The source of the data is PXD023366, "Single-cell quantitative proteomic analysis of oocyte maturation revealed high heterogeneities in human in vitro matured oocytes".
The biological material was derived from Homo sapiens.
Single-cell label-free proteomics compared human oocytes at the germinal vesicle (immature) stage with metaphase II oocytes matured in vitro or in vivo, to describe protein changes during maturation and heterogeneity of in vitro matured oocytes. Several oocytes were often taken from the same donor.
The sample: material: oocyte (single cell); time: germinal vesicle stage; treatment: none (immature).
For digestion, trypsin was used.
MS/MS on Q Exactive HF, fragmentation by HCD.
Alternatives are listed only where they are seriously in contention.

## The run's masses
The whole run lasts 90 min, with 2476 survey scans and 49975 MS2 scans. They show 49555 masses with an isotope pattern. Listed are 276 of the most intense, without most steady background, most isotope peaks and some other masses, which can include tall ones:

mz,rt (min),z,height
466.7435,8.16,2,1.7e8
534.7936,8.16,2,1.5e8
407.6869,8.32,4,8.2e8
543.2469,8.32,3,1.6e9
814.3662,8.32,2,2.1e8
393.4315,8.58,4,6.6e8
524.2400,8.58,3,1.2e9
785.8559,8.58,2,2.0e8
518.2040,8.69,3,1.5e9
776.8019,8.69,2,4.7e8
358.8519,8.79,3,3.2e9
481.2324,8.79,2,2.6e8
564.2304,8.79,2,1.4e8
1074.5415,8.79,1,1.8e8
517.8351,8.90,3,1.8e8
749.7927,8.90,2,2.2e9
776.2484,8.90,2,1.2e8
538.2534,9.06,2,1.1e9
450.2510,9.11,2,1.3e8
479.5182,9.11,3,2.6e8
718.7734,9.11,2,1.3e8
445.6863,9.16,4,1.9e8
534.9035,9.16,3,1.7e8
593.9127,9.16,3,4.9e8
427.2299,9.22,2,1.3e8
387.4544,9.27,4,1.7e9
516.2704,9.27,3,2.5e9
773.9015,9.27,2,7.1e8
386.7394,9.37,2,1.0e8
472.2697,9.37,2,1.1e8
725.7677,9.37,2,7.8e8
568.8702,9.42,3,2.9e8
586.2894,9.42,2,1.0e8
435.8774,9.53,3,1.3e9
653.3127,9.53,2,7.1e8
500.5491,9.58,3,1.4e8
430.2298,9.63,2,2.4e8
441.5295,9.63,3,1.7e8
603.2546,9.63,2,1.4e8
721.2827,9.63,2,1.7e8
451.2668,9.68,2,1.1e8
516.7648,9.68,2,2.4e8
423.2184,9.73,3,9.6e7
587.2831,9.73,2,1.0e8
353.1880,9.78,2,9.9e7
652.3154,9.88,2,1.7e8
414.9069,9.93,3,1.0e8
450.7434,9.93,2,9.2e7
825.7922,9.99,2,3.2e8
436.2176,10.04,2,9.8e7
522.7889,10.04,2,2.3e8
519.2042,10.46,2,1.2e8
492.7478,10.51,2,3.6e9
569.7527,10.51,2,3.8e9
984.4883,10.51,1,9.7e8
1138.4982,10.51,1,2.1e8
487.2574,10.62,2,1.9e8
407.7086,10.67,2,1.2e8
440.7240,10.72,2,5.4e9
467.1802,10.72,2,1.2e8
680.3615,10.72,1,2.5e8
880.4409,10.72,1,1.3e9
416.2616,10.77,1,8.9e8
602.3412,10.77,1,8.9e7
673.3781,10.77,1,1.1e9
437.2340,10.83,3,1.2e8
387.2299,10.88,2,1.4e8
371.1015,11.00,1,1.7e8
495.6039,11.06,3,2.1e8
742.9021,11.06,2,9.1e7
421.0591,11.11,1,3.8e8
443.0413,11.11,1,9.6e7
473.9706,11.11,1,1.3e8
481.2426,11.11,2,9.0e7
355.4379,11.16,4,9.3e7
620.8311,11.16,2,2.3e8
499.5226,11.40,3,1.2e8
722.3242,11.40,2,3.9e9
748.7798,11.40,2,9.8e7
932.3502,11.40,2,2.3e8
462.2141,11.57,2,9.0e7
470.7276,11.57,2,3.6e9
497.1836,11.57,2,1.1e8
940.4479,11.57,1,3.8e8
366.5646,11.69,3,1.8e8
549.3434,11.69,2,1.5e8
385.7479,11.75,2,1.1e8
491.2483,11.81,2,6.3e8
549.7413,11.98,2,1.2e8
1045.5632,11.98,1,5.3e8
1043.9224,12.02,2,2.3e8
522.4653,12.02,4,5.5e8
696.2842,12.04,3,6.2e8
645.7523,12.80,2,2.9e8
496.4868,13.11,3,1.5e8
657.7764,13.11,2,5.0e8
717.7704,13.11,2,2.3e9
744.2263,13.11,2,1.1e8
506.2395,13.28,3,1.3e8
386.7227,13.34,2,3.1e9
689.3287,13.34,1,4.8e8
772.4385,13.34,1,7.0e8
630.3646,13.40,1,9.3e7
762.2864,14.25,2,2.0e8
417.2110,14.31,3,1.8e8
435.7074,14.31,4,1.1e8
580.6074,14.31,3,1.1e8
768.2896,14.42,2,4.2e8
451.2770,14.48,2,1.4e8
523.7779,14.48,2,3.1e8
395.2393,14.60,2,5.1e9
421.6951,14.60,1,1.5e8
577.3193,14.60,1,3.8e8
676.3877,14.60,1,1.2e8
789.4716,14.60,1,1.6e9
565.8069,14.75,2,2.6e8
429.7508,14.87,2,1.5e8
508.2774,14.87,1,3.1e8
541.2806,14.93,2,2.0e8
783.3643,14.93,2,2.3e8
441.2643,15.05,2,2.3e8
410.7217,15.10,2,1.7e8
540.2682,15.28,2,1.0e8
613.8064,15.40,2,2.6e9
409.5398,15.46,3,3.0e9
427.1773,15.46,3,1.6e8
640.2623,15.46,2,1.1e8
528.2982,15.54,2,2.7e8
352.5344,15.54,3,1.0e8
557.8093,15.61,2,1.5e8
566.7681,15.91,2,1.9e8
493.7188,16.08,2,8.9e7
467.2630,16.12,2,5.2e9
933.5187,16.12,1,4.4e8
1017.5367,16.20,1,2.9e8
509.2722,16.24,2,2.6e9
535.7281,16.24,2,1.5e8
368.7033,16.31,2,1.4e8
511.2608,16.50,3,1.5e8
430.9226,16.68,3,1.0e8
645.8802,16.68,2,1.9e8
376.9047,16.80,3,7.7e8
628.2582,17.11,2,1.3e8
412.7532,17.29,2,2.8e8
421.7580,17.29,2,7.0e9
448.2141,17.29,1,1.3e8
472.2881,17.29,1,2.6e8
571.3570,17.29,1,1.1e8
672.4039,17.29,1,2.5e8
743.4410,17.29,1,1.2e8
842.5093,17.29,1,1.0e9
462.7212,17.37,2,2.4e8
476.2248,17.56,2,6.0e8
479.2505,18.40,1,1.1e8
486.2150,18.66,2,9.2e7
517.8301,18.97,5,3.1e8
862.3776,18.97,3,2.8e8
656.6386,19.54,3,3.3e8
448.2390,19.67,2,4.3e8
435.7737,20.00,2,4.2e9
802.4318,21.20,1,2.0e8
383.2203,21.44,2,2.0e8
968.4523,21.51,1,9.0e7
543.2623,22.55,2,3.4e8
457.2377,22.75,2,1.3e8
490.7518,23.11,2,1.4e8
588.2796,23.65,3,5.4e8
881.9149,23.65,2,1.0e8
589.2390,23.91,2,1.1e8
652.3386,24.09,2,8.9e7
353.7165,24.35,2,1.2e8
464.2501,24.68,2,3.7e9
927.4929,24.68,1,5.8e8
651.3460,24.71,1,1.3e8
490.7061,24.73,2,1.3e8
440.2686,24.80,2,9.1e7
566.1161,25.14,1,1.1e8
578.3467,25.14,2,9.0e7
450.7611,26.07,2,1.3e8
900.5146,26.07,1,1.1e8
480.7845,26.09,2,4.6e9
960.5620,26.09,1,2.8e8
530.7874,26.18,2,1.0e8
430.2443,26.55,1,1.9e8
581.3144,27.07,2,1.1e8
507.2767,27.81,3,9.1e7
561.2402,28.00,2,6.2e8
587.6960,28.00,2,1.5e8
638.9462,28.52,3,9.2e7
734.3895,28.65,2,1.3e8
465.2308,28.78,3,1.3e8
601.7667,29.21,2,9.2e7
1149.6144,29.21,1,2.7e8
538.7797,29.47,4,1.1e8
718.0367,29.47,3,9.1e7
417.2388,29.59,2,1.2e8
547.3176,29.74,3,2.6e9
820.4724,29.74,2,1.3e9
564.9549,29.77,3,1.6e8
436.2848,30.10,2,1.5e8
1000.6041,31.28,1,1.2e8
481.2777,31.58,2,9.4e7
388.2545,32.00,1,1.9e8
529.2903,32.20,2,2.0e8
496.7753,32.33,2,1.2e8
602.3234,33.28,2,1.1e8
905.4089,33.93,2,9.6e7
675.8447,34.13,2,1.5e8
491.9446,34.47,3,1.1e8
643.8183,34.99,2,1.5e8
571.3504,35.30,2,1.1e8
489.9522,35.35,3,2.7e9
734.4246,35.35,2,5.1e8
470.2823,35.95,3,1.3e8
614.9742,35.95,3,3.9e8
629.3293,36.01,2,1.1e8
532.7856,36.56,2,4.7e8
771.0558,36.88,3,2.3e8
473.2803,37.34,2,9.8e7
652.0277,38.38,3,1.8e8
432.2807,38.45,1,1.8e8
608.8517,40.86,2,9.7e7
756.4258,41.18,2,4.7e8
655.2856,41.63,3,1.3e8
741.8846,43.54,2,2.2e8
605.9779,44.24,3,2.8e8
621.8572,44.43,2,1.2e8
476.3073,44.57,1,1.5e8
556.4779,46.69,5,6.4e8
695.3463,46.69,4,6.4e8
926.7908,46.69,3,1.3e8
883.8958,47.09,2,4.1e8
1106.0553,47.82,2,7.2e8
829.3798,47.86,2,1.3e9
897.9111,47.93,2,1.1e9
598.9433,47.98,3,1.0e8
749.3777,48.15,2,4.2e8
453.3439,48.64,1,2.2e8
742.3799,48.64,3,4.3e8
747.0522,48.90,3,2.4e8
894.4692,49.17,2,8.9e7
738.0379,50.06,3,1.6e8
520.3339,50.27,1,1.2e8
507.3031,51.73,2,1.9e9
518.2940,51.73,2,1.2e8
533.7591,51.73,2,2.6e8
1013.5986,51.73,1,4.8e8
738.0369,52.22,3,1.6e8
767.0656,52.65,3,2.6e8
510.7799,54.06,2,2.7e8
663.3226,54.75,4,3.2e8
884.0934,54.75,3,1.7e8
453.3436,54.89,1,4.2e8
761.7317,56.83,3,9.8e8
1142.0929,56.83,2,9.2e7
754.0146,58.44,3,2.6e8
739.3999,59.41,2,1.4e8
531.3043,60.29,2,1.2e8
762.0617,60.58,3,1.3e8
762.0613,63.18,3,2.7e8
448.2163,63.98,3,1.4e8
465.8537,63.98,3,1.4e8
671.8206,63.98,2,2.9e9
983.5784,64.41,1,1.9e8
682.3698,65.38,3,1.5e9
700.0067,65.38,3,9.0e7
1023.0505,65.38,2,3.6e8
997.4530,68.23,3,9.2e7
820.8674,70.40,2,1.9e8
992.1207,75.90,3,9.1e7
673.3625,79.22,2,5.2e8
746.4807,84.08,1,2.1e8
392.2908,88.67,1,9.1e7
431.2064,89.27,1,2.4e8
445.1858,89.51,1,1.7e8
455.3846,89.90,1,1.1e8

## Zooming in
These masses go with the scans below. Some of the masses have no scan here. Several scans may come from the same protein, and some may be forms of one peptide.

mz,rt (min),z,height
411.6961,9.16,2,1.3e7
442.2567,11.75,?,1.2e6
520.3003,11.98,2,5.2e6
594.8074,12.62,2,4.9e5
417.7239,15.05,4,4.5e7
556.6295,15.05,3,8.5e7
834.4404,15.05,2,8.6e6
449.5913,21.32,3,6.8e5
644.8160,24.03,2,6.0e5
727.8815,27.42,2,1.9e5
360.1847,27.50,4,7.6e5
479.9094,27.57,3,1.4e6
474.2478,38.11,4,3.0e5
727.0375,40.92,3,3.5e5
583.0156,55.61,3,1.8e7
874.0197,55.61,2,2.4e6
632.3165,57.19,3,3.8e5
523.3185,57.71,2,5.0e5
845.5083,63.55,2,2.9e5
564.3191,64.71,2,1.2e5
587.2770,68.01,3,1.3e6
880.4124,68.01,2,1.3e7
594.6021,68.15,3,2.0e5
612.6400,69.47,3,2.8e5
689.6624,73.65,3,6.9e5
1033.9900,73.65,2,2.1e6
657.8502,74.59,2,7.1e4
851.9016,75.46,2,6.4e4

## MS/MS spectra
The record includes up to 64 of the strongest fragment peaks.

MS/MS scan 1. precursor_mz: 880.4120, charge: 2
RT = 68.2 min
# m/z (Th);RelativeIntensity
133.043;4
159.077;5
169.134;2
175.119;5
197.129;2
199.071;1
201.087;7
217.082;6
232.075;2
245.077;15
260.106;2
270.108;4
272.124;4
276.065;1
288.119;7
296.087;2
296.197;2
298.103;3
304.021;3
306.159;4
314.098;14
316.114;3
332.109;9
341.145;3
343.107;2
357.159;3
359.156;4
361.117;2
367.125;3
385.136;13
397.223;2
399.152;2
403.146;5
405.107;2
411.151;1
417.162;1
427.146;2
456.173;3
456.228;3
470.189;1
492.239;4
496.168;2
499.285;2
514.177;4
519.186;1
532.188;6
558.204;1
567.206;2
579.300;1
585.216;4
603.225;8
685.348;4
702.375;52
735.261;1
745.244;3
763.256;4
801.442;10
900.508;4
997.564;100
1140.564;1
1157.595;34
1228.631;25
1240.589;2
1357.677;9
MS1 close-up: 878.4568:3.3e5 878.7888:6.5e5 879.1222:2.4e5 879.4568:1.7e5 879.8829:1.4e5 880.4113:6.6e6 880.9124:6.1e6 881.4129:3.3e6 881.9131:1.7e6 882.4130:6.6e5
Plausible peptides:
1. DESAEAC[Carbamidomethyl]PVVPLWMR, probability 99%
Identified fragments: 175.119 is y1; 306.159 is y2; 492.239 is y3; 702.375 is y5; 801.442 is y6; 900.508 is y7; 997.564 is y8; 499.285 is y8++; 1157.595 is y9; 579.300 is y9++; 1228.631 is y10; 1357.677 is y11; 245.077 is b2; 332.109 is b3; 403.146 is b4; 532.188 is b5; 603.225 is b6; 763.256 is b7; 685.348 is y5-NH3; 1140.564 is y9-NH3; 314.098 is b3-H2O; 385.136 is b4-H2O; 514.177 is b5-H2O; 585.216 is b6-H2O; 745.244 is b7-H2O; 217.082 is a2; 735.261 is a7; 159.077 is internal-SA; 169.134 is internal-PV-CO; 197.129 is internal-PV; 201.087 is internal-AE; 232.075 is internal-AC[Carbamidomethyl]; 270.108 is internal-ESA-H2O; 272.124 is internal-AEA; 288.119 is internal-ESA; 296.197 is internal-PVV; 343.107 is internal-EAC[Carbamidomethyl]-H2O; 357.159 is internal-C[Carbamidomethyl]PV; 359.156 is internal-SAEA; 361.117 is internal-EAC[Carbamidomethyl]; 397.223 is internal-PLW; 417.162 is internal-ESAE; 456.228 is internal-C[Carbamidomethyl]PVV; 133.043 is Imm-C(cam)

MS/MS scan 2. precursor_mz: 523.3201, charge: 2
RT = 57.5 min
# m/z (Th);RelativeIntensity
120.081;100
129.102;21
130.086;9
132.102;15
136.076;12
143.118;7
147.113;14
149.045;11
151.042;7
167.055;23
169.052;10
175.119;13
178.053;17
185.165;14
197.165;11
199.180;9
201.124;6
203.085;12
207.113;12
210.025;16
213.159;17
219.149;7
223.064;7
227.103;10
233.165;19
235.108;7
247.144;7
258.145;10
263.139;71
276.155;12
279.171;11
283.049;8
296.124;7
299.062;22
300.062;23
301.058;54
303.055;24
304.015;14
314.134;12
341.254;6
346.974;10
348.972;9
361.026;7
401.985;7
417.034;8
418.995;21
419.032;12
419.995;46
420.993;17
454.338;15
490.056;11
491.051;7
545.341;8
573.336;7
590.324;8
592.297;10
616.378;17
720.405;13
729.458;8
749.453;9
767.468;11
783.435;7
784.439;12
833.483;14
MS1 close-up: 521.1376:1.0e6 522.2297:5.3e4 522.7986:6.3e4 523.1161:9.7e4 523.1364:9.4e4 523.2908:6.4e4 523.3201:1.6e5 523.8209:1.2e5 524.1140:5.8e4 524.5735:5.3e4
Plausible peptides:
1. KVLLPESFL, probability 60%
2. something unlisted, probability 40%
Identified fragments: 132.102 is y1; 279.171 is y2; 592.297 is y5; 341.254 is b3; 454.338 is b4; 767.468 is b7; 749.453 is b7-H2O; 120.081 is Imm-F

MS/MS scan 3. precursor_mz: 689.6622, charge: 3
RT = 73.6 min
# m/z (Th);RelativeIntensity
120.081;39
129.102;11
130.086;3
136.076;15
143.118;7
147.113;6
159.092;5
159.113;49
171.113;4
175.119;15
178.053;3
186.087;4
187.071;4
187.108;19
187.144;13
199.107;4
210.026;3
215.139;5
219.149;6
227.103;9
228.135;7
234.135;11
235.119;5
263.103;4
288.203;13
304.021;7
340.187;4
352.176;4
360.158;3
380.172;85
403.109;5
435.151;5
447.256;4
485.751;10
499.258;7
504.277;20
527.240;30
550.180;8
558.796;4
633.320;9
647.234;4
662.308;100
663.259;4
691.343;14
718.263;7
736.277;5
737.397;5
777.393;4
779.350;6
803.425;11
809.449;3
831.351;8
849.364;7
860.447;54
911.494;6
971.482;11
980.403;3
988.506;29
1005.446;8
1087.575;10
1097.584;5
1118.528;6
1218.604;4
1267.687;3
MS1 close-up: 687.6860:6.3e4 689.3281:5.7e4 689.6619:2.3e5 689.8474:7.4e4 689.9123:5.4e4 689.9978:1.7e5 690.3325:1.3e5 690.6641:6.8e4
Plausible peptides:
1. SVFDGDDLMVQGLGESELR, probability 99%
Identified fragments: 175.119 is y1; 288.203 is y2; 504.277 is y4; 633.320 is y5; 803.425 is y7; 860.447 is y8; 988.506 is y9; 1087.575 is y10; 1218.604 is y11; 187.108 is b2; 736.277 is b7; 849.364 is b8; 980.403 is b9; 971.482 is y9-NH3; 485.751 is y9-H2O++; 718.263 is b7-H2O; 831.351 is b8-H2O; 159.113 is a2; 143.118 is internal-GL-CO; 171.113 is internal-GL; 186.087 is internal-QG; 187.071 is internal-GE; 228.135 is internal-VQ; 263.103 is internal-FD; 360.158 is internal-DLM; 403.109 is internal-DGDD; 435.151 is internal-FDGD; 120.081 is Imm-F

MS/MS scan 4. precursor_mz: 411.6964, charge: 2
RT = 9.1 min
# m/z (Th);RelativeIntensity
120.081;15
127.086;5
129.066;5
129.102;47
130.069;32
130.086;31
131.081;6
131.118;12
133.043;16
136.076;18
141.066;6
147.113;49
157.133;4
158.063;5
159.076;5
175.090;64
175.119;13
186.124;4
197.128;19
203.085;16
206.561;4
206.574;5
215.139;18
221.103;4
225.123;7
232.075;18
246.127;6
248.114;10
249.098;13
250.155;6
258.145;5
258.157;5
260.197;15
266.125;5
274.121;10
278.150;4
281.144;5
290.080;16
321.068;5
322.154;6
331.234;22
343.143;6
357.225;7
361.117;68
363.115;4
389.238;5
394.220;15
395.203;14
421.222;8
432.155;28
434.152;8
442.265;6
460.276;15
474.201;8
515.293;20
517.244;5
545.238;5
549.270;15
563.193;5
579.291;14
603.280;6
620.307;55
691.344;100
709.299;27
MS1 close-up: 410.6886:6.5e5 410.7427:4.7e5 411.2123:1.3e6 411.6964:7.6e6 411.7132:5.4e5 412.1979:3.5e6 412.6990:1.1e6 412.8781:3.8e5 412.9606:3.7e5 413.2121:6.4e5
Plausible peptides:
1. MAC[Carbamidomethyl]EALK, probability 99%
Identified fragments: 147.113 is y1; 260.197 is y2; 331.234 is y3; 460.276 is y4; 620.307 is y5; 691.344 is y6; 203.085 is b2; 363.115 is b3; 563.193 is b5; 129.102 is y1-H2O; 130.086 is y1-NH3; 442.265 is y4-H2O; 603.280 is y5-NH3; 175.090 is a2; 361.117 is internal-AC[Carbamidomethyl]E; 432.155 is internal-AC[Carbamidomethyl]EA; 474.201 is internal-C[Carbamidomethyl]EAL; 133.043 is Imm-C(cam)

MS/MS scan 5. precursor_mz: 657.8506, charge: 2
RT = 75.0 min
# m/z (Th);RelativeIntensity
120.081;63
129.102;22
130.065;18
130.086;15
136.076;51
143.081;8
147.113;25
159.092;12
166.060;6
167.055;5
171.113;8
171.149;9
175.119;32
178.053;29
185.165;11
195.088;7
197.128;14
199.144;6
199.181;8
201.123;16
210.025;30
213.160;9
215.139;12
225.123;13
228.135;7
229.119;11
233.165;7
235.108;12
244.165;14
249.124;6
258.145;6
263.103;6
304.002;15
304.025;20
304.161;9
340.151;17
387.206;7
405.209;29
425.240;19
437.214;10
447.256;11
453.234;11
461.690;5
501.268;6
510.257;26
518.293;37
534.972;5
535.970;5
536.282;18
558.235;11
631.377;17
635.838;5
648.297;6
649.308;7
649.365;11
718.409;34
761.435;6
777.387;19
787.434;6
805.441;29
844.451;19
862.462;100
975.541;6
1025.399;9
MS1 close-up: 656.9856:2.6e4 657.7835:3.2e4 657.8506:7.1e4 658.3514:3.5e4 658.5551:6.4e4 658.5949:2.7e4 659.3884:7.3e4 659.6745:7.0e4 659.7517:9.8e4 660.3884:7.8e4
Plausible peptides:
1. [Gln->pyro-Glu]-QLDLGSSILTER, probability 99%
Identified fragments: 175.119 is y1; 304.161 is y2; 405.209 is y3; 518.293 is y4; 631.377 is y5; 718.409 is y6; 805.441 is y7; 862.462 is y8; 975.541 is y9; 225.123 is b2; 340.151 is b3; 453.234 is b4; 510.257 is b5; 501.268 is y4-NH3; 787.434 is y7-H2O; 844.451 is y8-H2O; 197.128 is a2; 425.240 is a4; 258.145 is internal-LGS

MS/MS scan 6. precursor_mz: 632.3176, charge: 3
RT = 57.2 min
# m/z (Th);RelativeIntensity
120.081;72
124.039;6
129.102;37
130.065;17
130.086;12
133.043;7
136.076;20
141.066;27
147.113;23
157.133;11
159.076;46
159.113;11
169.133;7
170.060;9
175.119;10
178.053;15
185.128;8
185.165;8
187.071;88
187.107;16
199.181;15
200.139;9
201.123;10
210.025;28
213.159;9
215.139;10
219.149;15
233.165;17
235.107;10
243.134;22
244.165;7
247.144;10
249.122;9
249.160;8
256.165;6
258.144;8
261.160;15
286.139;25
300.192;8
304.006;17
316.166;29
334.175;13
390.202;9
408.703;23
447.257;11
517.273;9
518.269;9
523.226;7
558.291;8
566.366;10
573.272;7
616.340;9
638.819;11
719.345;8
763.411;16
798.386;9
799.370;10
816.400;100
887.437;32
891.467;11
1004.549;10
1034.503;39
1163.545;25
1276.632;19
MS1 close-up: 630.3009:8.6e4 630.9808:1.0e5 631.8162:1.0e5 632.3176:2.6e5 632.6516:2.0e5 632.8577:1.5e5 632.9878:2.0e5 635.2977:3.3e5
Plausible peptides:
1. GEVFSVLEFAPSNHSFK, probability 99%
Identified fragments: 147.113 is y1; 518.269 is y4; 719.345 is y6; 816.400 is y7; 408.703 is y7++; 887.437 is y8; 1034.503 is y9; 1163.545 is y10; 1276.632 is y11; 638.819 is y11++; 187.071 is b2; 286.139 is b3; 129.102 is y1-H2O; 130.086 is y1-NH3; 798.386 is y7-H2O; 799.370 is y7-NH3; 573.272 is y10-H2O++; 159.076 is a2; 258.144 is a3; 159.113 is internal-SV-CO; 185.165 is internal-VL-CO; 187.107 is internal-SV; 213.159 is internal-VL; 215.139 is internal-LE-CO; 219.149 is internal-VF-CO; 235.107 is internal-FS; 243.134 is internal-LE; 247.144 is internal-VF; 300.192 is internal-SVL; 316.166 is internal-FAP; 334.175 is internal-VFS; 390.202 is internal-LEF; 447.257 is internal-FSVL; 523.226 is internal-PSNHS; 120.081 is Imm-F

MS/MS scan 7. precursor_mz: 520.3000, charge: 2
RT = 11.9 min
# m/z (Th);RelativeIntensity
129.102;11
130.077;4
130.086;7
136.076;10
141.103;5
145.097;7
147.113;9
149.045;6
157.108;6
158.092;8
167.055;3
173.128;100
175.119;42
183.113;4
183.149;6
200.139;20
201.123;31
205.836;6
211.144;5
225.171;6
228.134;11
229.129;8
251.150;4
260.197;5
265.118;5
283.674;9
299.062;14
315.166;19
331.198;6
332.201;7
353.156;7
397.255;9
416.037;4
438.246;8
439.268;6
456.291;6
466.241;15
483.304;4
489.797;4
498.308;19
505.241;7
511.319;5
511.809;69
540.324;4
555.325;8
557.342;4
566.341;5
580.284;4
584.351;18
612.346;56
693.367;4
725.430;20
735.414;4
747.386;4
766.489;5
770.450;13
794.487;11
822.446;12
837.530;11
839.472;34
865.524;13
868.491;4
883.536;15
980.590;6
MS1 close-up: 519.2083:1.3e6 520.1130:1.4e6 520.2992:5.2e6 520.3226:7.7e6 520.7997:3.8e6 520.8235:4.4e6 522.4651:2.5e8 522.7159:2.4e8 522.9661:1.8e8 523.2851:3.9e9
Plausible peptides:
1. SLNLGGTHLK, probability 99%
Identified fragments: 147.113 is y1; 260.197 is y2; 397.255 is y3; 498.308 is y4; 555.325 is y5; 612.346 is y6; 725.430 is y7; 839.472 is y8; 201.123 is b2; 315.166 is b3; 129.102 is y1-H2O; 130.086 is y1-NH3; 822.446 is y8-NH3; 183.113 is b2-H2O; 173.128 is a2; 200.139 is internal-LN-CO; 228.134 is internal-LN; 251.150 is internal-HL; 353.156 is internal-GGTH
Probably co-isolated: RLNVTPLAR/2 at m/z 520.32, with 175.119 is y1; 456.291 is y4; 483.304 is b4; 557.342 is y5; 584.351 is b5; 770.450 is y7; 794.487 is b7; 865.524 is b8; 883.536 is y8

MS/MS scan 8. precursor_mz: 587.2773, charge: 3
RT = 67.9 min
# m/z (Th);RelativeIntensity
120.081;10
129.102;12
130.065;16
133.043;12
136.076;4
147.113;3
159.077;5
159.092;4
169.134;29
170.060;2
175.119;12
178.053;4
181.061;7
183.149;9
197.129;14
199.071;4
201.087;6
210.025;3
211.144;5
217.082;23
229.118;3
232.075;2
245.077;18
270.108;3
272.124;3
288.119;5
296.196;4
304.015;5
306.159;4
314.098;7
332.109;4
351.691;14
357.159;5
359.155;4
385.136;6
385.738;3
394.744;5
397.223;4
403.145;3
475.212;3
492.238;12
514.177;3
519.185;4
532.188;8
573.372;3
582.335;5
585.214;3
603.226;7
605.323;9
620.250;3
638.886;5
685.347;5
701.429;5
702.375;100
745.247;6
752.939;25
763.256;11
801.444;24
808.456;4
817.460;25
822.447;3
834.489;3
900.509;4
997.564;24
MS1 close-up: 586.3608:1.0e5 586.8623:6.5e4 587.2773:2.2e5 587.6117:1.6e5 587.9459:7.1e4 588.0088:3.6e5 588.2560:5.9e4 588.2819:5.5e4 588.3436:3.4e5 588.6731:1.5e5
The same neutral mass as scan 1, at another charge and at about the same time. Recurring here: that scan's b7, y1, y2, y3, y5, y6, y7 and y8.
Plausible peptides:
1. DESAEAC[Carbamidomethyl]PVVPLWMR, probability 99%
Identified fragments: 175.119 is y1; 306.159 is y2; 492.238 is y3; 605.323 is y4; 702.375 is y5; 351.691 is y5++; 801.444 is y6; 900.509 is y7; 997.564 is y8; 245.077 is b2; 332.109 is b3; 403.145 is b4; 532.188 is b5; 603.226 is b6; 763.256 is b7; 475.212 is y3-NH3; 685.347 is y5-NH3; 314.098 is b3-H2O; 385.136 is b4-H2O; 514.177 is b5-H2O; 585.214 is b6-H2O; 745.247 is b7-H2O; 217.082 is a2; 159.077 is internal-SA; 169.134 is internal-PV-CO; 183.149 is internal-PL-CO; 197.129 is internal-PV; 201.087 is internal-AE; 211.144 is internal-PL; 232.075 is internal-AC[Carbamidomethyl]; 270.108 is internal-ESA-H2O; 272.124 is internal-AEA; 288.119 is internal-ESA; 296.196 is internal-PVV; 357.159 is internal-C[Carbamidomethyl]PV; 359.155 is internal-SAEA; 397.223 is internal-PLW; 133.043 is Imm-C(cam); 159.092 is Imm-W

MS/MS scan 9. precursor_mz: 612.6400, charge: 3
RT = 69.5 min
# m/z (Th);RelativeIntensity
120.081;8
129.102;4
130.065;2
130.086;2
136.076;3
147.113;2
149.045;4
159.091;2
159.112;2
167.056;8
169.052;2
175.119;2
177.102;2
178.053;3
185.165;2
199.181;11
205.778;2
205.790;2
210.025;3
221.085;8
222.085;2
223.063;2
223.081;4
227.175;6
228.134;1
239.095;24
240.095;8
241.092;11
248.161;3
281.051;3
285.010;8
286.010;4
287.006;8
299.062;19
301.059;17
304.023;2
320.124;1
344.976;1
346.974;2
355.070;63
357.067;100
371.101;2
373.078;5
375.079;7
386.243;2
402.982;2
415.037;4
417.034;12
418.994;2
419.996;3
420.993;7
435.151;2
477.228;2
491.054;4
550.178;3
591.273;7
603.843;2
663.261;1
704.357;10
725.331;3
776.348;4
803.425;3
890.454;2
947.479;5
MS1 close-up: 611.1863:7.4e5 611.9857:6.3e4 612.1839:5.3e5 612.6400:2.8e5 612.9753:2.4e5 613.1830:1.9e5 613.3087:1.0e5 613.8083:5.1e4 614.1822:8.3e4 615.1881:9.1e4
Plausible peptides:
1. IIDGFDDLGSVLNNDTK, probability 90%
Identified fragments: 147.113 is y1; 248.161 is y2; 477.228 is y4; 591.273 is y5; 704.357 is y6; 803.425 is y7; 890.454 is y8; 947.479 is y9; 227.175 is b2; 776.348 is b7; 129.102 is y1-H2O; 130.086 is y1-NH3; 199.181 is a2; 120.081 is Imm-F

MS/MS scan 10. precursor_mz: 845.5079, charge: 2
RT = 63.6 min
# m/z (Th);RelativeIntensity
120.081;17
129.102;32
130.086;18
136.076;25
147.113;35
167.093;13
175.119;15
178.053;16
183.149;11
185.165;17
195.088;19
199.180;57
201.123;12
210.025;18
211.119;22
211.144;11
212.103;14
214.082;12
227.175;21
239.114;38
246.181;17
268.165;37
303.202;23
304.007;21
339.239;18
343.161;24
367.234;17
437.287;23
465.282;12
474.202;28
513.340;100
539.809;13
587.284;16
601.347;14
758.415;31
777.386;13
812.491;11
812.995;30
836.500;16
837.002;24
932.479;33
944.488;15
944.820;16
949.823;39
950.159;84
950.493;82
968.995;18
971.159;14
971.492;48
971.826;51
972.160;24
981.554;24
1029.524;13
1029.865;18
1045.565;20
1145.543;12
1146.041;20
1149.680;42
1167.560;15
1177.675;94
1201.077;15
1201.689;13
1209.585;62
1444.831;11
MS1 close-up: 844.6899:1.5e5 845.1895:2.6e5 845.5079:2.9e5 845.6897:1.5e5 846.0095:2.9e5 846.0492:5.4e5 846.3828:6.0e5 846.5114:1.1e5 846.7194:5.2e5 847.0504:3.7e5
Plausible peptides:
1. RPLEVLLGCPVPLGVK, probability 75%
2. something unlisted, probability 25%
Identified fragments: 147.113 is y1; 246.181 is y2; 303.202 is y3; 513.340 is y5; 981.554 is b9; 539.809 is b10++; 1177.675 is b11; 1444.831 is b14; 129.102 is y1-H2O; 130.086 is y1-NH3; 1149.680 is a11; 836.500 is precursor-H2O++; 837.002 is precursor-NH3++; 268.165 is internal-PLG; 367.234 is internal-VPLG

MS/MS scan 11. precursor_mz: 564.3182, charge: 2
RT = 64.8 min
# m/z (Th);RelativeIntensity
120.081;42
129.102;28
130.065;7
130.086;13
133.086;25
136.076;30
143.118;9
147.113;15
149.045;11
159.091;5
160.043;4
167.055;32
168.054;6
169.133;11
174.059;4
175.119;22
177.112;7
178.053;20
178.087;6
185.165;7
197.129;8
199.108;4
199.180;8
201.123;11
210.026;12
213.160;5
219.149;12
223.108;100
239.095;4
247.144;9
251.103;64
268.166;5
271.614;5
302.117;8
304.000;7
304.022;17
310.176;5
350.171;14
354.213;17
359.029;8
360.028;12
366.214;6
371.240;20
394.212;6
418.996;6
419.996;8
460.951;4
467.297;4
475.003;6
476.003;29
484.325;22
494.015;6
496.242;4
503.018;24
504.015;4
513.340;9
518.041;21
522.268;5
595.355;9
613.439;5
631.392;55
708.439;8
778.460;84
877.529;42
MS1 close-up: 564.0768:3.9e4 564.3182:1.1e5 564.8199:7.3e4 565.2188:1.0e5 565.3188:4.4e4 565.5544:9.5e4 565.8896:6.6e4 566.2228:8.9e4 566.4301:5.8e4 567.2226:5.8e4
Plausible peptides:
1. SYVFFLPVR, probability 99%
Identified fragments: 175.119 is y1; 371.240 is y3; 484.325 is y4; 631.392 is y5; 778.460 is y6; 877.529 is y7; 251.103 is b2; 350.171 is b3; 354.213 is y3-NH3; 467.297 is y4-NH3; 223.108 is a2; 169.133 is internal-PV-CO; 197.129 is internal-PV; 219.149 is internal-VF-CO; 247.144 is internal-VF; 394.212 is internal-VFF; 120.081 is Imm-F; 136.076 is Imm-Y

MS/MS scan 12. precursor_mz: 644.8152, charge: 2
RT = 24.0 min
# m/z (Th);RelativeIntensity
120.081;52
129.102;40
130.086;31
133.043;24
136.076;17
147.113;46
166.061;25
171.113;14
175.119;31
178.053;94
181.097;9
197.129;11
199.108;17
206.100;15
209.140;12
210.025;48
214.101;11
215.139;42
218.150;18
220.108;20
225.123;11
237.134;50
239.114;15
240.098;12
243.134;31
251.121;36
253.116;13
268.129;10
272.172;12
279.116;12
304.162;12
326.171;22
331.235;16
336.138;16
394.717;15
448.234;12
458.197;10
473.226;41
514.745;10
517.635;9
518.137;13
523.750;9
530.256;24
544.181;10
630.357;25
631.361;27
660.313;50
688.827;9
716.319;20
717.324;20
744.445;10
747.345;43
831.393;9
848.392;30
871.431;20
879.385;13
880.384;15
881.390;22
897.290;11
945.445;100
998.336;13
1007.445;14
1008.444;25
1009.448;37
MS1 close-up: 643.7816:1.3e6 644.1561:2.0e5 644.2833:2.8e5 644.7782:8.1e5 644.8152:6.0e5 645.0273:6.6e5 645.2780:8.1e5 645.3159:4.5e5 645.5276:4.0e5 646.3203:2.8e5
Plausible peptides:
1. ELTPTSPDC[Carbamidomethyl]LR, probability 99%
Identified fragments: 175.119 is y1; 448.234 is y3; 660.313 is y5; 747.345 is y6; 848.392 is y7; 945.445 is y8; 473.226 is y8++; 523.750 is y9++; 243.134 is b2; 514.745 is y9-H2O++; 225.123 is b2-H2O; 326.171 is b3-H2O; 215.139 is a2; 133.043 is Imm-C(cam)
Probably co-isolated: MFGAYGEPEER/2 at m/z 643.28, with 279.116 is b2; 304.162 is y2; 336.138 is b3; 530.256 is y4; 716.319 is y6; 879.385 is y7; 1007.445 is y9

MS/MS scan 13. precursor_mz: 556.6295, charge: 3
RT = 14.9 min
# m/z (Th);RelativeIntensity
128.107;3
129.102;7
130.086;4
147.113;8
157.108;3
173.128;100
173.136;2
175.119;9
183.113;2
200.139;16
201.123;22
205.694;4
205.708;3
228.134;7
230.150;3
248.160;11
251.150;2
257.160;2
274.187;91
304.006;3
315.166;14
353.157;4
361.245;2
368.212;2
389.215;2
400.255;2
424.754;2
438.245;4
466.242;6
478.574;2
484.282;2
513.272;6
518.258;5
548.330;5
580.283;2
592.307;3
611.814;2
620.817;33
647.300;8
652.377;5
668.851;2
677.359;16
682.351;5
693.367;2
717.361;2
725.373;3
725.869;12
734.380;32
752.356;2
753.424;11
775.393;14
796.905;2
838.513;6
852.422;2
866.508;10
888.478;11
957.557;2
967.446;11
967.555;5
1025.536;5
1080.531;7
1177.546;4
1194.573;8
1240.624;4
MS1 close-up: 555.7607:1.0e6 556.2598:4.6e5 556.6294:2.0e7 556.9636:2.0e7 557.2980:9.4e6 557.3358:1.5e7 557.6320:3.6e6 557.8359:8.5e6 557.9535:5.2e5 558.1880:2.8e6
Against scan 7, the neutral mass is about 628.28 Da heavier. The peaks in common include scan 7's b2 and b3. Moved by the same mass: that scan's y1 to 775.393 (y6 here), y2 to 888.478 (y7 here), y3 to 1025.536 (y8 here), y6 to 1240.624 (y11 here).
Plausible peptides:
1. SLNLGGTHLKEEDVR, probability 99%
Identified fragments: 175.119 is y1; 274.187 is y2; 389.215 is y3; 518.258 is y4; 647.300 is y5; 775.393 is y6; 888.478 is y7; 1025.536 is y8; 513.272 is y8++; 592.307 is y10++; 1240.624 is y11; 620.817 is y11++; 677.359 is y12++; 734.380 is y13++; 201.123 is b2; 315.166 is b3; 157.108 is y1-H2O; 257.160 is y2-NH3; 611.814 is y11-H2O++; 668.851 is y12-NH3++; 725.373 is y13-H2O++; 725.869 is y13-NH3++; 183.113 is b2-H2O; 438.245 is b9-H2O++; 173.128 is a2; 200.139 is internal-LN-CO; 228.134 is internal-LN; 251.150 is internal-HL; 353.157 is internal-GGTH
Probably co-isolated: RPELGVTLTK/2 at m/z 557.34, with 147.113 is y1; 248.160 is y2; 361.245 is y3; 652.377 is b6; 753.424 is b7; 866.508 is b8; 957.557 is y9; 967.555 is b9

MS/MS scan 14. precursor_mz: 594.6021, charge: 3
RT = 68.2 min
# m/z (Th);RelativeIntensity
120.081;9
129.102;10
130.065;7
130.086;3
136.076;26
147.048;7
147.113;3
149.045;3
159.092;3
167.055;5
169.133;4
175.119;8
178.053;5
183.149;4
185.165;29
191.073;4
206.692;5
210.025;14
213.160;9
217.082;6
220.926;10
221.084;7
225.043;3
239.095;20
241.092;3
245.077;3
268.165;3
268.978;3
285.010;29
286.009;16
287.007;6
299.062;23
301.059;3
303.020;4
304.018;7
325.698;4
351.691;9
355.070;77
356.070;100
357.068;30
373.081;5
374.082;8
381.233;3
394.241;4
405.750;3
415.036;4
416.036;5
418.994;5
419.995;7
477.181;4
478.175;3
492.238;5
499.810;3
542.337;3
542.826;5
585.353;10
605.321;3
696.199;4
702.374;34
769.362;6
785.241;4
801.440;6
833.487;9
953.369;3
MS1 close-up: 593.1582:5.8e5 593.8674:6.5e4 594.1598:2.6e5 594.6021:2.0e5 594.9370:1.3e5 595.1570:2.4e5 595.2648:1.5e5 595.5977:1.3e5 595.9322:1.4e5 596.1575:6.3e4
Plausible peptides:
1. DESAEAC[Carbamidomethyl]PVVPLWMR with a sodium ion in place of a proton (+21.982 Da) (unlocalised), probability 40%
2. something unlisted, probability 60%
Identified fragments: 175.119 is y1; 492.238 is y3; 605.321 is y4; 702.374 is y5; 351.691 is y5++; 801.440 is y6; 769.362 is y13++; 245.077 is b2; 785.241 is b7; 217.082 is a2; 159.092 is Imm-W

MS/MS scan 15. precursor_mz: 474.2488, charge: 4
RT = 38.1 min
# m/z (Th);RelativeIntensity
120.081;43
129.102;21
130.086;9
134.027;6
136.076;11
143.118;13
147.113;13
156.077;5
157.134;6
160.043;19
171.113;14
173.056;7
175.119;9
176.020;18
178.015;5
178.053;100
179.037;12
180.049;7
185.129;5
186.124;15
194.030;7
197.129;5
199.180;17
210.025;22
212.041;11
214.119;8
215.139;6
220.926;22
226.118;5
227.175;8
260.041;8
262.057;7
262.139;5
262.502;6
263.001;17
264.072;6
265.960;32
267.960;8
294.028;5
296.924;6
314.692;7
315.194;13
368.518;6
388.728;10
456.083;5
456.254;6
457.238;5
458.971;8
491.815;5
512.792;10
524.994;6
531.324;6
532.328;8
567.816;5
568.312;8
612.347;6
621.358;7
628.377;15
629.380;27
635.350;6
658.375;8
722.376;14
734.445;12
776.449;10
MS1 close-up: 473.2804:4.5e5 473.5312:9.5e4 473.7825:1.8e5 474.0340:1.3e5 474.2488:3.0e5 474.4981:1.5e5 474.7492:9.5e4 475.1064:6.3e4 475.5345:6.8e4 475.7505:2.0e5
Plausible peptides:
1. DGVGDGQLQALLDHEAKK, probability 60%
2. something unlisted, probability 40%
Identified fragments: 147.113 is y1; 612.347 is y5; 512.792 is y9++; 173.056 is b2; 129.102 is y1-H2O; 130.086 is y1-NH3; 567.816 is y10-H2O++; 568.312 is y10-NH3++

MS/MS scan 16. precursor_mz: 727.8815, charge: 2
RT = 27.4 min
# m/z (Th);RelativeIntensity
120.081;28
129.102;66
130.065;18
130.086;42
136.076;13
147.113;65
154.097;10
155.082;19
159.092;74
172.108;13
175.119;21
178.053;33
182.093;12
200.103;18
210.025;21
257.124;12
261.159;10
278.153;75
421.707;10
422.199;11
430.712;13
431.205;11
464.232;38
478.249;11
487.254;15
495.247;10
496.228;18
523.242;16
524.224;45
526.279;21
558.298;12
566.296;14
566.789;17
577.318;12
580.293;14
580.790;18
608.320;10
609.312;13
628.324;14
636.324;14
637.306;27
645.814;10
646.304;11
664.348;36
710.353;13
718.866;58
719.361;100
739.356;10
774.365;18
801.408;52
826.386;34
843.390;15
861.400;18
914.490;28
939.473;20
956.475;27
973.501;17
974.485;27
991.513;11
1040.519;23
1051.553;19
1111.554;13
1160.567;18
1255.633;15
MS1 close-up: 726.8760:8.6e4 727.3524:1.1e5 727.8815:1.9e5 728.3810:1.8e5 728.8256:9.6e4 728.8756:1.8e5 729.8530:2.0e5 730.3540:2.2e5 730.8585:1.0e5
Plausible peptides:
1. QAGFHIHSLWMK, probability 90%
Identified fragments: 147.113 is y1; 278.153 is y2; 464.232 is y3; 577.318 is y4; 664.348 is y5; 801.408 is y6; 914.490 is y7; 1051.553 is y8; 526.279 is y8++; 1255.633 is y10; 628.324 is y10++; 200.103 is b2; 257.124 is b3; 991.513 is b9; 129.102 is y1-H2O; 130.086 is y1-NH3; 182.093 is b2-H2O; 523.242 is b5-H2O; 524.224 is b5-NH3; 636.324 is b6-H2O; 637.306 is b6-NH3; 774.365 is b7-NH3; 861.400 is b8-NH3; 430.712 is b8-H2O++; 431.205 is b8-NH3++; 973.501 is b9-H2O; 974.485 is b9-NH3; 487.254 is b9-H2O++; 1160.567 is b10-NH3; 580.293 is b10-H2O++; 580.790 is b10-NH3++; 645.814 is b11-H2O++; 646.304 is b11-NH3++; 172.108 is a2; 718.866 is precursor-H2O++; 719.361 is precursor-NH3++; 120.081 is Imm-F; 159.092 is Imm-W

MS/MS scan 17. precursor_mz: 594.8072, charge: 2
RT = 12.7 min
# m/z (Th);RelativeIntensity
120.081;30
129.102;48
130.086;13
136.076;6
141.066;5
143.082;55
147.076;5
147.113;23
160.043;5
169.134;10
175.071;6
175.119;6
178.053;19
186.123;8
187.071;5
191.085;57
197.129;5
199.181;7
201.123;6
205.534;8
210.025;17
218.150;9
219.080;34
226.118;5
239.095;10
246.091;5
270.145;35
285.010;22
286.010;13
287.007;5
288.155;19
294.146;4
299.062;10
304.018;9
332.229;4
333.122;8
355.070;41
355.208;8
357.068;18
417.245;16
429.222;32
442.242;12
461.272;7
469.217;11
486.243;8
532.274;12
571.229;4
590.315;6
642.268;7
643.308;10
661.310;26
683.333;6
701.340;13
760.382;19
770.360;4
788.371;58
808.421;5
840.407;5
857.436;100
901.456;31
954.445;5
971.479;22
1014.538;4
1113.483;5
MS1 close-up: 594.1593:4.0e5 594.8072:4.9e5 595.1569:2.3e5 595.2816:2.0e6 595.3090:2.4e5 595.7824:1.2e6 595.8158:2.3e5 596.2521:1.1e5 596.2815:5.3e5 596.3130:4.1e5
Plausible peptides:
1. SSLLSC[Carbamidomethyl]VSHAK, probability 99%
Identified fragments: 147.113 is y1; 218.150 is y2; 355.208 is y3; 442.242 is y4; 701.340 is y6; 788.371 is y7; 901.456 is y8; 1014.538 is y9; 175.071 is b2; 288.155 is b3; 129.102 is y1-H2O; 130.086 is y1-NH3; 201.123 is y2-NH3; 683.333 is y6-H2O; 770.360 is y7-H2O; 270.145 is b3-H2O; 147.076 is a2

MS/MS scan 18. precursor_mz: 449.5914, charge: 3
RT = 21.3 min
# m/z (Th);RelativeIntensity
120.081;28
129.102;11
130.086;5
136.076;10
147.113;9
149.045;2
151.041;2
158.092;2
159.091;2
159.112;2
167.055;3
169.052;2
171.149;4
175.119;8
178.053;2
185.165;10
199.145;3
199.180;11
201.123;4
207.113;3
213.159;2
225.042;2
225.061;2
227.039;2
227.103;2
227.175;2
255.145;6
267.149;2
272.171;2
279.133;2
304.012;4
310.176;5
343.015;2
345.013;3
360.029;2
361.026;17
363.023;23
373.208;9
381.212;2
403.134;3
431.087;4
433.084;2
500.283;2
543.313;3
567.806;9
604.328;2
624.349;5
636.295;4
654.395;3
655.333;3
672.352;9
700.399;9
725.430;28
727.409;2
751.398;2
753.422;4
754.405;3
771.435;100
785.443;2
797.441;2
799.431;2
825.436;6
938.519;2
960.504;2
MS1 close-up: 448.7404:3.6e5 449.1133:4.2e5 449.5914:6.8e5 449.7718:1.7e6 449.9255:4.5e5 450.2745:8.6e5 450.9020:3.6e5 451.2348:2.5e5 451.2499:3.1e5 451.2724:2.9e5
Plausible peptides:
1. VISRPQWVAYK, probability 90%
Identified fragments: 147.113 is y1; 310.176 is y2; 381.212 is y3; 567.806 is y9++; 624.349 is y10++; 213.159 is b2; 129.102 is y1-H2O; 130.086 is y1-NH3; 185.165 is a2; 136.076 is Imm-Y; 159.091 is Imm-W

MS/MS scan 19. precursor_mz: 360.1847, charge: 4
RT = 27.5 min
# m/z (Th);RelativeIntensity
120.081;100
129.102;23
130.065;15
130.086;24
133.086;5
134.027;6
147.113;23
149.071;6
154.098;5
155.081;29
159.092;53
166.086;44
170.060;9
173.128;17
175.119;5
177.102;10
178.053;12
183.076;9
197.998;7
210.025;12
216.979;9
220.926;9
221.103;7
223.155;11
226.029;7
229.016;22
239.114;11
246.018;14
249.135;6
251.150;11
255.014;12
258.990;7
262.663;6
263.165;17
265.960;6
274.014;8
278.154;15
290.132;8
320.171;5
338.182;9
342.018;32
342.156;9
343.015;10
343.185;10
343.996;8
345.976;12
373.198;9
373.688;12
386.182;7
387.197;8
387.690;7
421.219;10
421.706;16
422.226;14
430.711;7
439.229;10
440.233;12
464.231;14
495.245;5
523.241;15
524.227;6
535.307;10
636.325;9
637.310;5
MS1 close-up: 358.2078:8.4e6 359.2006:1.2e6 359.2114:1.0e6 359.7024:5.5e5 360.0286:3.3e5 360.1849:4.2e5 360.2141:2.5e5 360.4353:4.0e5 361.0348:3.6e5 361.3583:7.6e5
Compared with scan 16, this peptide measures about 17.04 Da lighter. Recurring here: that scan's y1, y2 and y3.
Plausible peptides:
1. [Gln->pyro-Glu]-QAGFHIHSLWMK, probability 99%
Identified fragments: 147.113 is y1; 278.154 is y2; 464.231 is y3; 183.076 is b2; 524.227 is b5; 637.310 is b6; 387.690 is b7++; 129.102 is y1-H2O; 130.086 is y1-NH3; 155.081 is a2; 320.171 is internal-IHS-H2O; 338.182 is internal-IHS; 342.156 is internal-GFH; 120.081 is Imm-F; 159.092 is Imm-W

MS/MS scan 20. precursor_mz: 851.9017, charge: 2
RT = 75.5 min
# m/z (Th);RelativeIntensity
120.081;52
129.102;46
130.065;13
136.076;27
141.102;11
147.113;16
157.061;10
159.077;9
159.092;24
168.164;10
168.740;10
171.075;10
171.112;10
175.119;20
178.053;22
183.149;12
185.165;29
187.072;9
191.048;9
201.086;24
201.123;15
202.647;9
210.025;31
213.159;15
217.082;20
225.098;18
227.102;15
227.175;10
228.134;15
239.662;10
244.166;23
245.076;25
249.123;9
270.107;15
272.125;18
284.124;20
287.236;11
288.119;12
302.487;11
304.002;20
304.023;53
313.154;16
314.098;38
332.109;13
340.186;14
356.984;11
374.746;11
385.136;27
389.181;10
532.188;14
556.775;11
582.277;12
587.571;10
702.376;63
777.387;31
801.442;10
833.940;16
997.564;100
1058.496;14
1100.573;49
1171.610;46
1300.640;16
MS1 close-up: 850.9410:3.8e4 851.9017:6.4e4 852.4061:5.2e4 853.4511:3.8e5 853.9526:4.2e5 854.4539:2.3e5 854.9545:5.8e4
Relative to scan 1, this peptide measures about 57.02 Da lighter. Shared peaks include that scan's b2, b3, b5, y1, y5, y6 and y8. Shifted by that mass: that scan's y9 to 1100.573, y10 to 1171.610.
Plausible peptides:
1. DESAEACPVVPLWMR, probability 99%
Identified fragments: 175.119 is y1; 702.376 is y5; 801.442 is y6; 997.564 is y8; 1100.573 is y9; 1171.610 is y10; 245.076 is b2; 332.109 is b3; 532.188 is b5; 314.098 is b3-H2O; 385.136 is b4-H2O; 217.082 is a2; 270.107 is internal-ESA-H2O; 272.125 is internal-AEA; 288.119 is internal-ESA; 159.092 is Imm-W

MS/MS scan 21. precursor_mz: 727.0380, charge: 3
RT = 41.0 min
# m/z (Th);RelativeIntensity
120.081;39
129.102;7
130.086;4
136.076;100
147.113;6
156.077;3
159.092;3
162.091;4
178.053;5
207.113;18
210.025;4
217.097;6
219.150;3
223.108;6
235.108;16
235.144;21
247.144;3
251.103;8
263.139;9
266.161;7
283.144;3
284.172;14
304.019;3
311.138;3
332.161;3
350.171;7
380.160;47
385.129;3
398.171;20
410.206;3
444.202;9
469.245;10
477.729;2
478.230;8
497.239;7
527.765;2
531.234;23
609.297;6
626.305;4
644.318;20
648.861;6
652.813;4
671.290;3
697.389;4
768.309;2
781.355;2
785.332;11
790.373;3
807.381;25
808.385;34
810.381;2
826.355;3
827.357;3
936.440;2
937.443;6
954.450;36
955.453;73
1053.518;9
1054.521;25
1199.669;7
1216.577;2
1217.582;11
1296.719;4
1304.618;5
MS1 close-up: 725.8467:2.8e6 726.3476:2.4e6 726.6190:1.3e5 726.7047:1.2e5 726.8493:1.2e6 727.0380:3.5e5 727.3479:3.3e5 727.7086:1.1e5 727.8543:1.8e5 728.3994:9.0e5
Plausible peptides:
1. HGSNFQNPPPGTVIDVELTR at M+1, probability 40%
2. something unlisted, probability 60%
Identified fragments: 1199.669 is y11; 1296.719 is y12; 648.861 is y12++; 697.389 is y13++; 671.290 is b6; 785.332 is b7; 768.309 is b7-NH3; 120.081 is Imm-F

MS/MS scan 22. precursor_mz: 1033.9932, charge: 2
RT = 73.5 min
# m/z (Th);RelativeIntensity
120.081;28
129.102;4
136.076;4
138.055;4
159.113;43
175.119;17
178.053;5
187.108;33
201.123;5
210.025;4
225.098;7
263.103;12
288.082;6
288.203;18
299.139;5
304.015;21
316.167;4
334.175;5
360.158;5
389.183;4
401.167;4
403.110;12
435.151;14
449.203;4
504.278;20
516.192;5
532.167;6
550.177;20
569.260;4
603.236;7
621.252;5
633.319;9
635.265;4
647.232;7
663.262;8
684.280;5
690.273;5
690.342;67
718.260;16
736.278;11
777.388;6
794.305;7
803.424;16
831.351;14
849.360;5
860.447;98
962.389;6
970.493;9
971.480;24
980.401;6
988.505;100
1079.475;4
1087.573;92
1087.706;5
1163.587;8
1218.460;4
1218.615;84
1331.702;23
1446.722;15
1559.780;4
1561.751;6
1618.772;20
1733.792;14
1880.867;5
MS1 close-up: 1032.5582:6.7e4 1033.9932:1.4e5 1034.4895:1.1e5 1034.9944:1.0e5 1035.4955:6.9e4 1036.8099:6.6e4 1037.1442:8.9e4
Same neutral mass as scan 3, at another charge and at about the same time. Shared peaks include that scan's y2, y4, y5, y7, y8, y9, y10 and y11.
Plausible peptides:
1. SVFDGDDLMVQGLGESELR, probability 99%
Identified fragments: 175.119 is y1; 288.203 is y2; 504.278 is y4; 633.319 is y5; 690.342 is y6; 803.424 is y7; 860.447 is y8; 988.505 is y9; 1087.573 is y10; 1218.615 is y11; 1331.702 is y12; 1446.722 is y13; 1561.751 is y14; 1618.772 is y15; 1733.792 is y16; 1880.867 is y17; 187.108 is b2; 334.175 is b3; 449.203 is b4; 621.252 is b6; 736.278 is b7; 849.360 is b8; 980.401 is b9; 1079.475 is b10; 970.493 is y9-H2O; 971.480 is y9-NH3; 316.167 is b3-H2O; 603.236 is b6-H2O; 718.260 is b7-H2O; 831.351 is b8-H2O; 962.389 is b9-H2O; 159.113 is a2; 263.103 is internal-FD; 288.082 is internal-DGD; 360.158 is internal-DLM; 401.167 is internal-GDDL; 403.110 is internal-DGDD; 435.151 is internal-FDGD; 120.081 is Imm-F

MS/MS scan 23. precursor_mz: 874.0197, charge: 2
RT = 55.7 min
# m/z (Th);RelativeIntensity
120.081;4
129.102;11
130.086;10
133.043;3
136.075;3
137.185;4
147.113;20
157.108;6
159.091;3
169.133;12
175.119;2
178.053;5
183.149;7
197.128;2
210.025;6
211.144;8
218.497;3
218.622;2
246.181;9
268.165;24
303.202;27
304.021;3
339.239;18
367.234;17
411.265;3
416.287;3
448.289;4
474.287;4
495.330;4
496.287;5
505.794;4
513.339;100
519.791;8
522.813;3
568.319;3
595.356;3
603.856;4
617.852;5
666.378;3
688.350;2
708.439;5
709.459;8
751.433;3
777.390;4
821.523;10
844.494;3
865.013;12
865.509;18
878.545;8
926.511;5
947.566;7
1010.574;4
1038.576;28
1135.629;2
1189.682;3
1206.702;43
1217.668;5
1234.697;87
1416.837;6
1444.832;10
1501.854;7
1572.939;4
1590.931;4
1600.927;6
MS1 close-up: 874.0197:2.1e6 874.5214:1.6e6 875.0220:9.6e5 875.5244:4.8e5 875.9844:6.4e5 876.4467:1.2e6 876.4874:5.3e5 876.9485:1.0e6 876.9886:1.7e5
Plausible peptides:
1. RPLEVLLGC[Carbamidomethyl]PVPLGVK, probability 99%
Identified fragments: 147.113 is y1; 246.181 is y2; 303.202 is y3; 416.287 is y4; 513.339 is y5; 709.459 is y7; 926.511 is y9; 1590.931 is y15; 496.287 is b4; 595.356 is b5; 708.439 is b6; 821.523 is b7; 878.545 is b8; 1038.576 is b9; 519.791 is b9++; 1135.629 is b10; 568.319 is b10++; 1234.697 is b11; 617.852 is b11++; 666.378 is b12++; 1444.832 is b13; 1501.854 is b14; 751.433 is b14++; 1600.927 is b15; 129.102 is y1-H2O; 130.086 is y1-NH3; 1217.668 is b11-NH3; 1206.702 is a11; 1416.837 is a13; 865.013 is precursor-H2O++; 865.509 is precursor-NH3++; 169.133 is internal-PV-CO; 183.149 is internal-PL-CO; 197.128 is internal-PV; 211.144 is internal-PL; 268.165 is internal-PLG; 367.234 is internal-VPLG; 133.043 is Imm-C(cam)

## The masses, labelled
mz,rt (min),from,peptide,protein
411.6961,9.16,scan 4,MAC[Carbamidomethyl]EALK,NLRP5
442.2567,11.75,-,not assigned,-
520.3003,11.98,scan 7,SLNLGGTHLK,NLRP5
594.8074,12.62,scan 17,SSLLSC[Carbamidomethyl]VSHAK,GTPBP10
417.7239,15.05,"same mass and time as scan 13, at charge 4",SLNLGGTHLKEEDVR,NLRP5
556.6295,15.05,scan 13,SLNLGGTHLKEEDVR,NLRP5
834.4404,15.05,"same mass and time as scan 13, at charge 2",SLNLGGTHLKEEDVR,NLRP5
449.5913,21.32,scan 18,VISRPQWVAYK,PIWIL3
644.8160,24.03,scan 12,ELTPTSPDC[Carbamidomethyl]LR,PIWIL3
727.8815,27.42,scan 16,QAGFHIHSLWMK,NLRP5
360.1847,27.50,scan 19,[Gln->pyro-Glu]-QAGFHIHSLWMK,NLRP5
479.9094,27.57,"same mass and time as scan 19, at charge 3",[Gln->pyro-Glu]-QAGFHIHSLWMK,NLRP5
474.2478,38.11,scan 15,DGVGDGQLQALLDHEAKK (uncertain),"PIWIL3, if the peptide is right"
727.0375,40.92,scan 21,HGSNFQNPPPGTVIDVELTR at M+1 (only a guess),"PIWIL3, if the peptide is right"
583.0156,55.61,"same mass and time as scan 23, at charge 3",RPLEVLLGC[Carbamidomethyl]PVPLGVK,NLRP5
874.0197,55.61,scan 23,RPLEVLLGC[Carbamidomethyl]PVPLGVK,NLRP5
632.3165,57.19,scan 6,GEVFSVLEFAPSNHSFK,UBE2O
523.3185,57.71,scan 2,KVLLPESFL (uncertain),"NLRP5, if the peptide is right"
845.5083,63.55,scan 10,RPLEVLLGCPVPLGVK (uncertain),"NLRP5, if the peptide is right"
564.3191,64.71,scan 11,SYVFFLPVR,NLRP5
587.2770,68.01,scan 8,DESAEAC[Carbamidomethyl]PVVPLWMR,NLRP5
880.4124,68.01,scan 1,DESAEAC[Carbamidomethyl]PVVPLWMR,NLRP5
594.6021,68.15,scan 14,"DESAEAC[Carbamidomethyl]PVVPLWMR and a sodium ion in place of a proton (+21.982 Da), position not fixed by the fragments (only a guess)","NLRP5, if the peptide is right"
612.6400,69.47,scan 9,IIDGFDDLGSVLNNDTK,NLRP5
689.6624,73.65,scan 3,SVFDGDDLMVQGLGESELR,NLRP5
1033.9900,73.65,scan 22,SVFDGDDLMVQGLGESELR,NLRP5
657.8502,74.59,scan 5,[Gln->pyro-Glu]-QLDLGSSILTER,NLRP5
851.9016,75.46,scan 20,DESAEACPVVPLWMR,NLRP5

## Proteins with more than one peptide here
- Scans 1, 3, 4, 5, 7, 8, 9, 11, 13, 16, 19, 20, 22 and 23: 10 peptides of NACHT, LRR and PYD domains-containing protein 5 (NLRP5, P59047). These scans cover residues 314-322, 360-376, 544-562, 623-634, 647-662, 747-761, 785-796 and 841-862 of its 1200 residues. Scans 2, 10 and 14 may belong here too.
- Scans 12 and 18: 2 peptides of Piwi-like protein 3 (PIWIL3, Q7Z3Z3). These scans cover residues 134-144 and 213-223 of its 882 residues. Scans 15 and 21 may belong here too.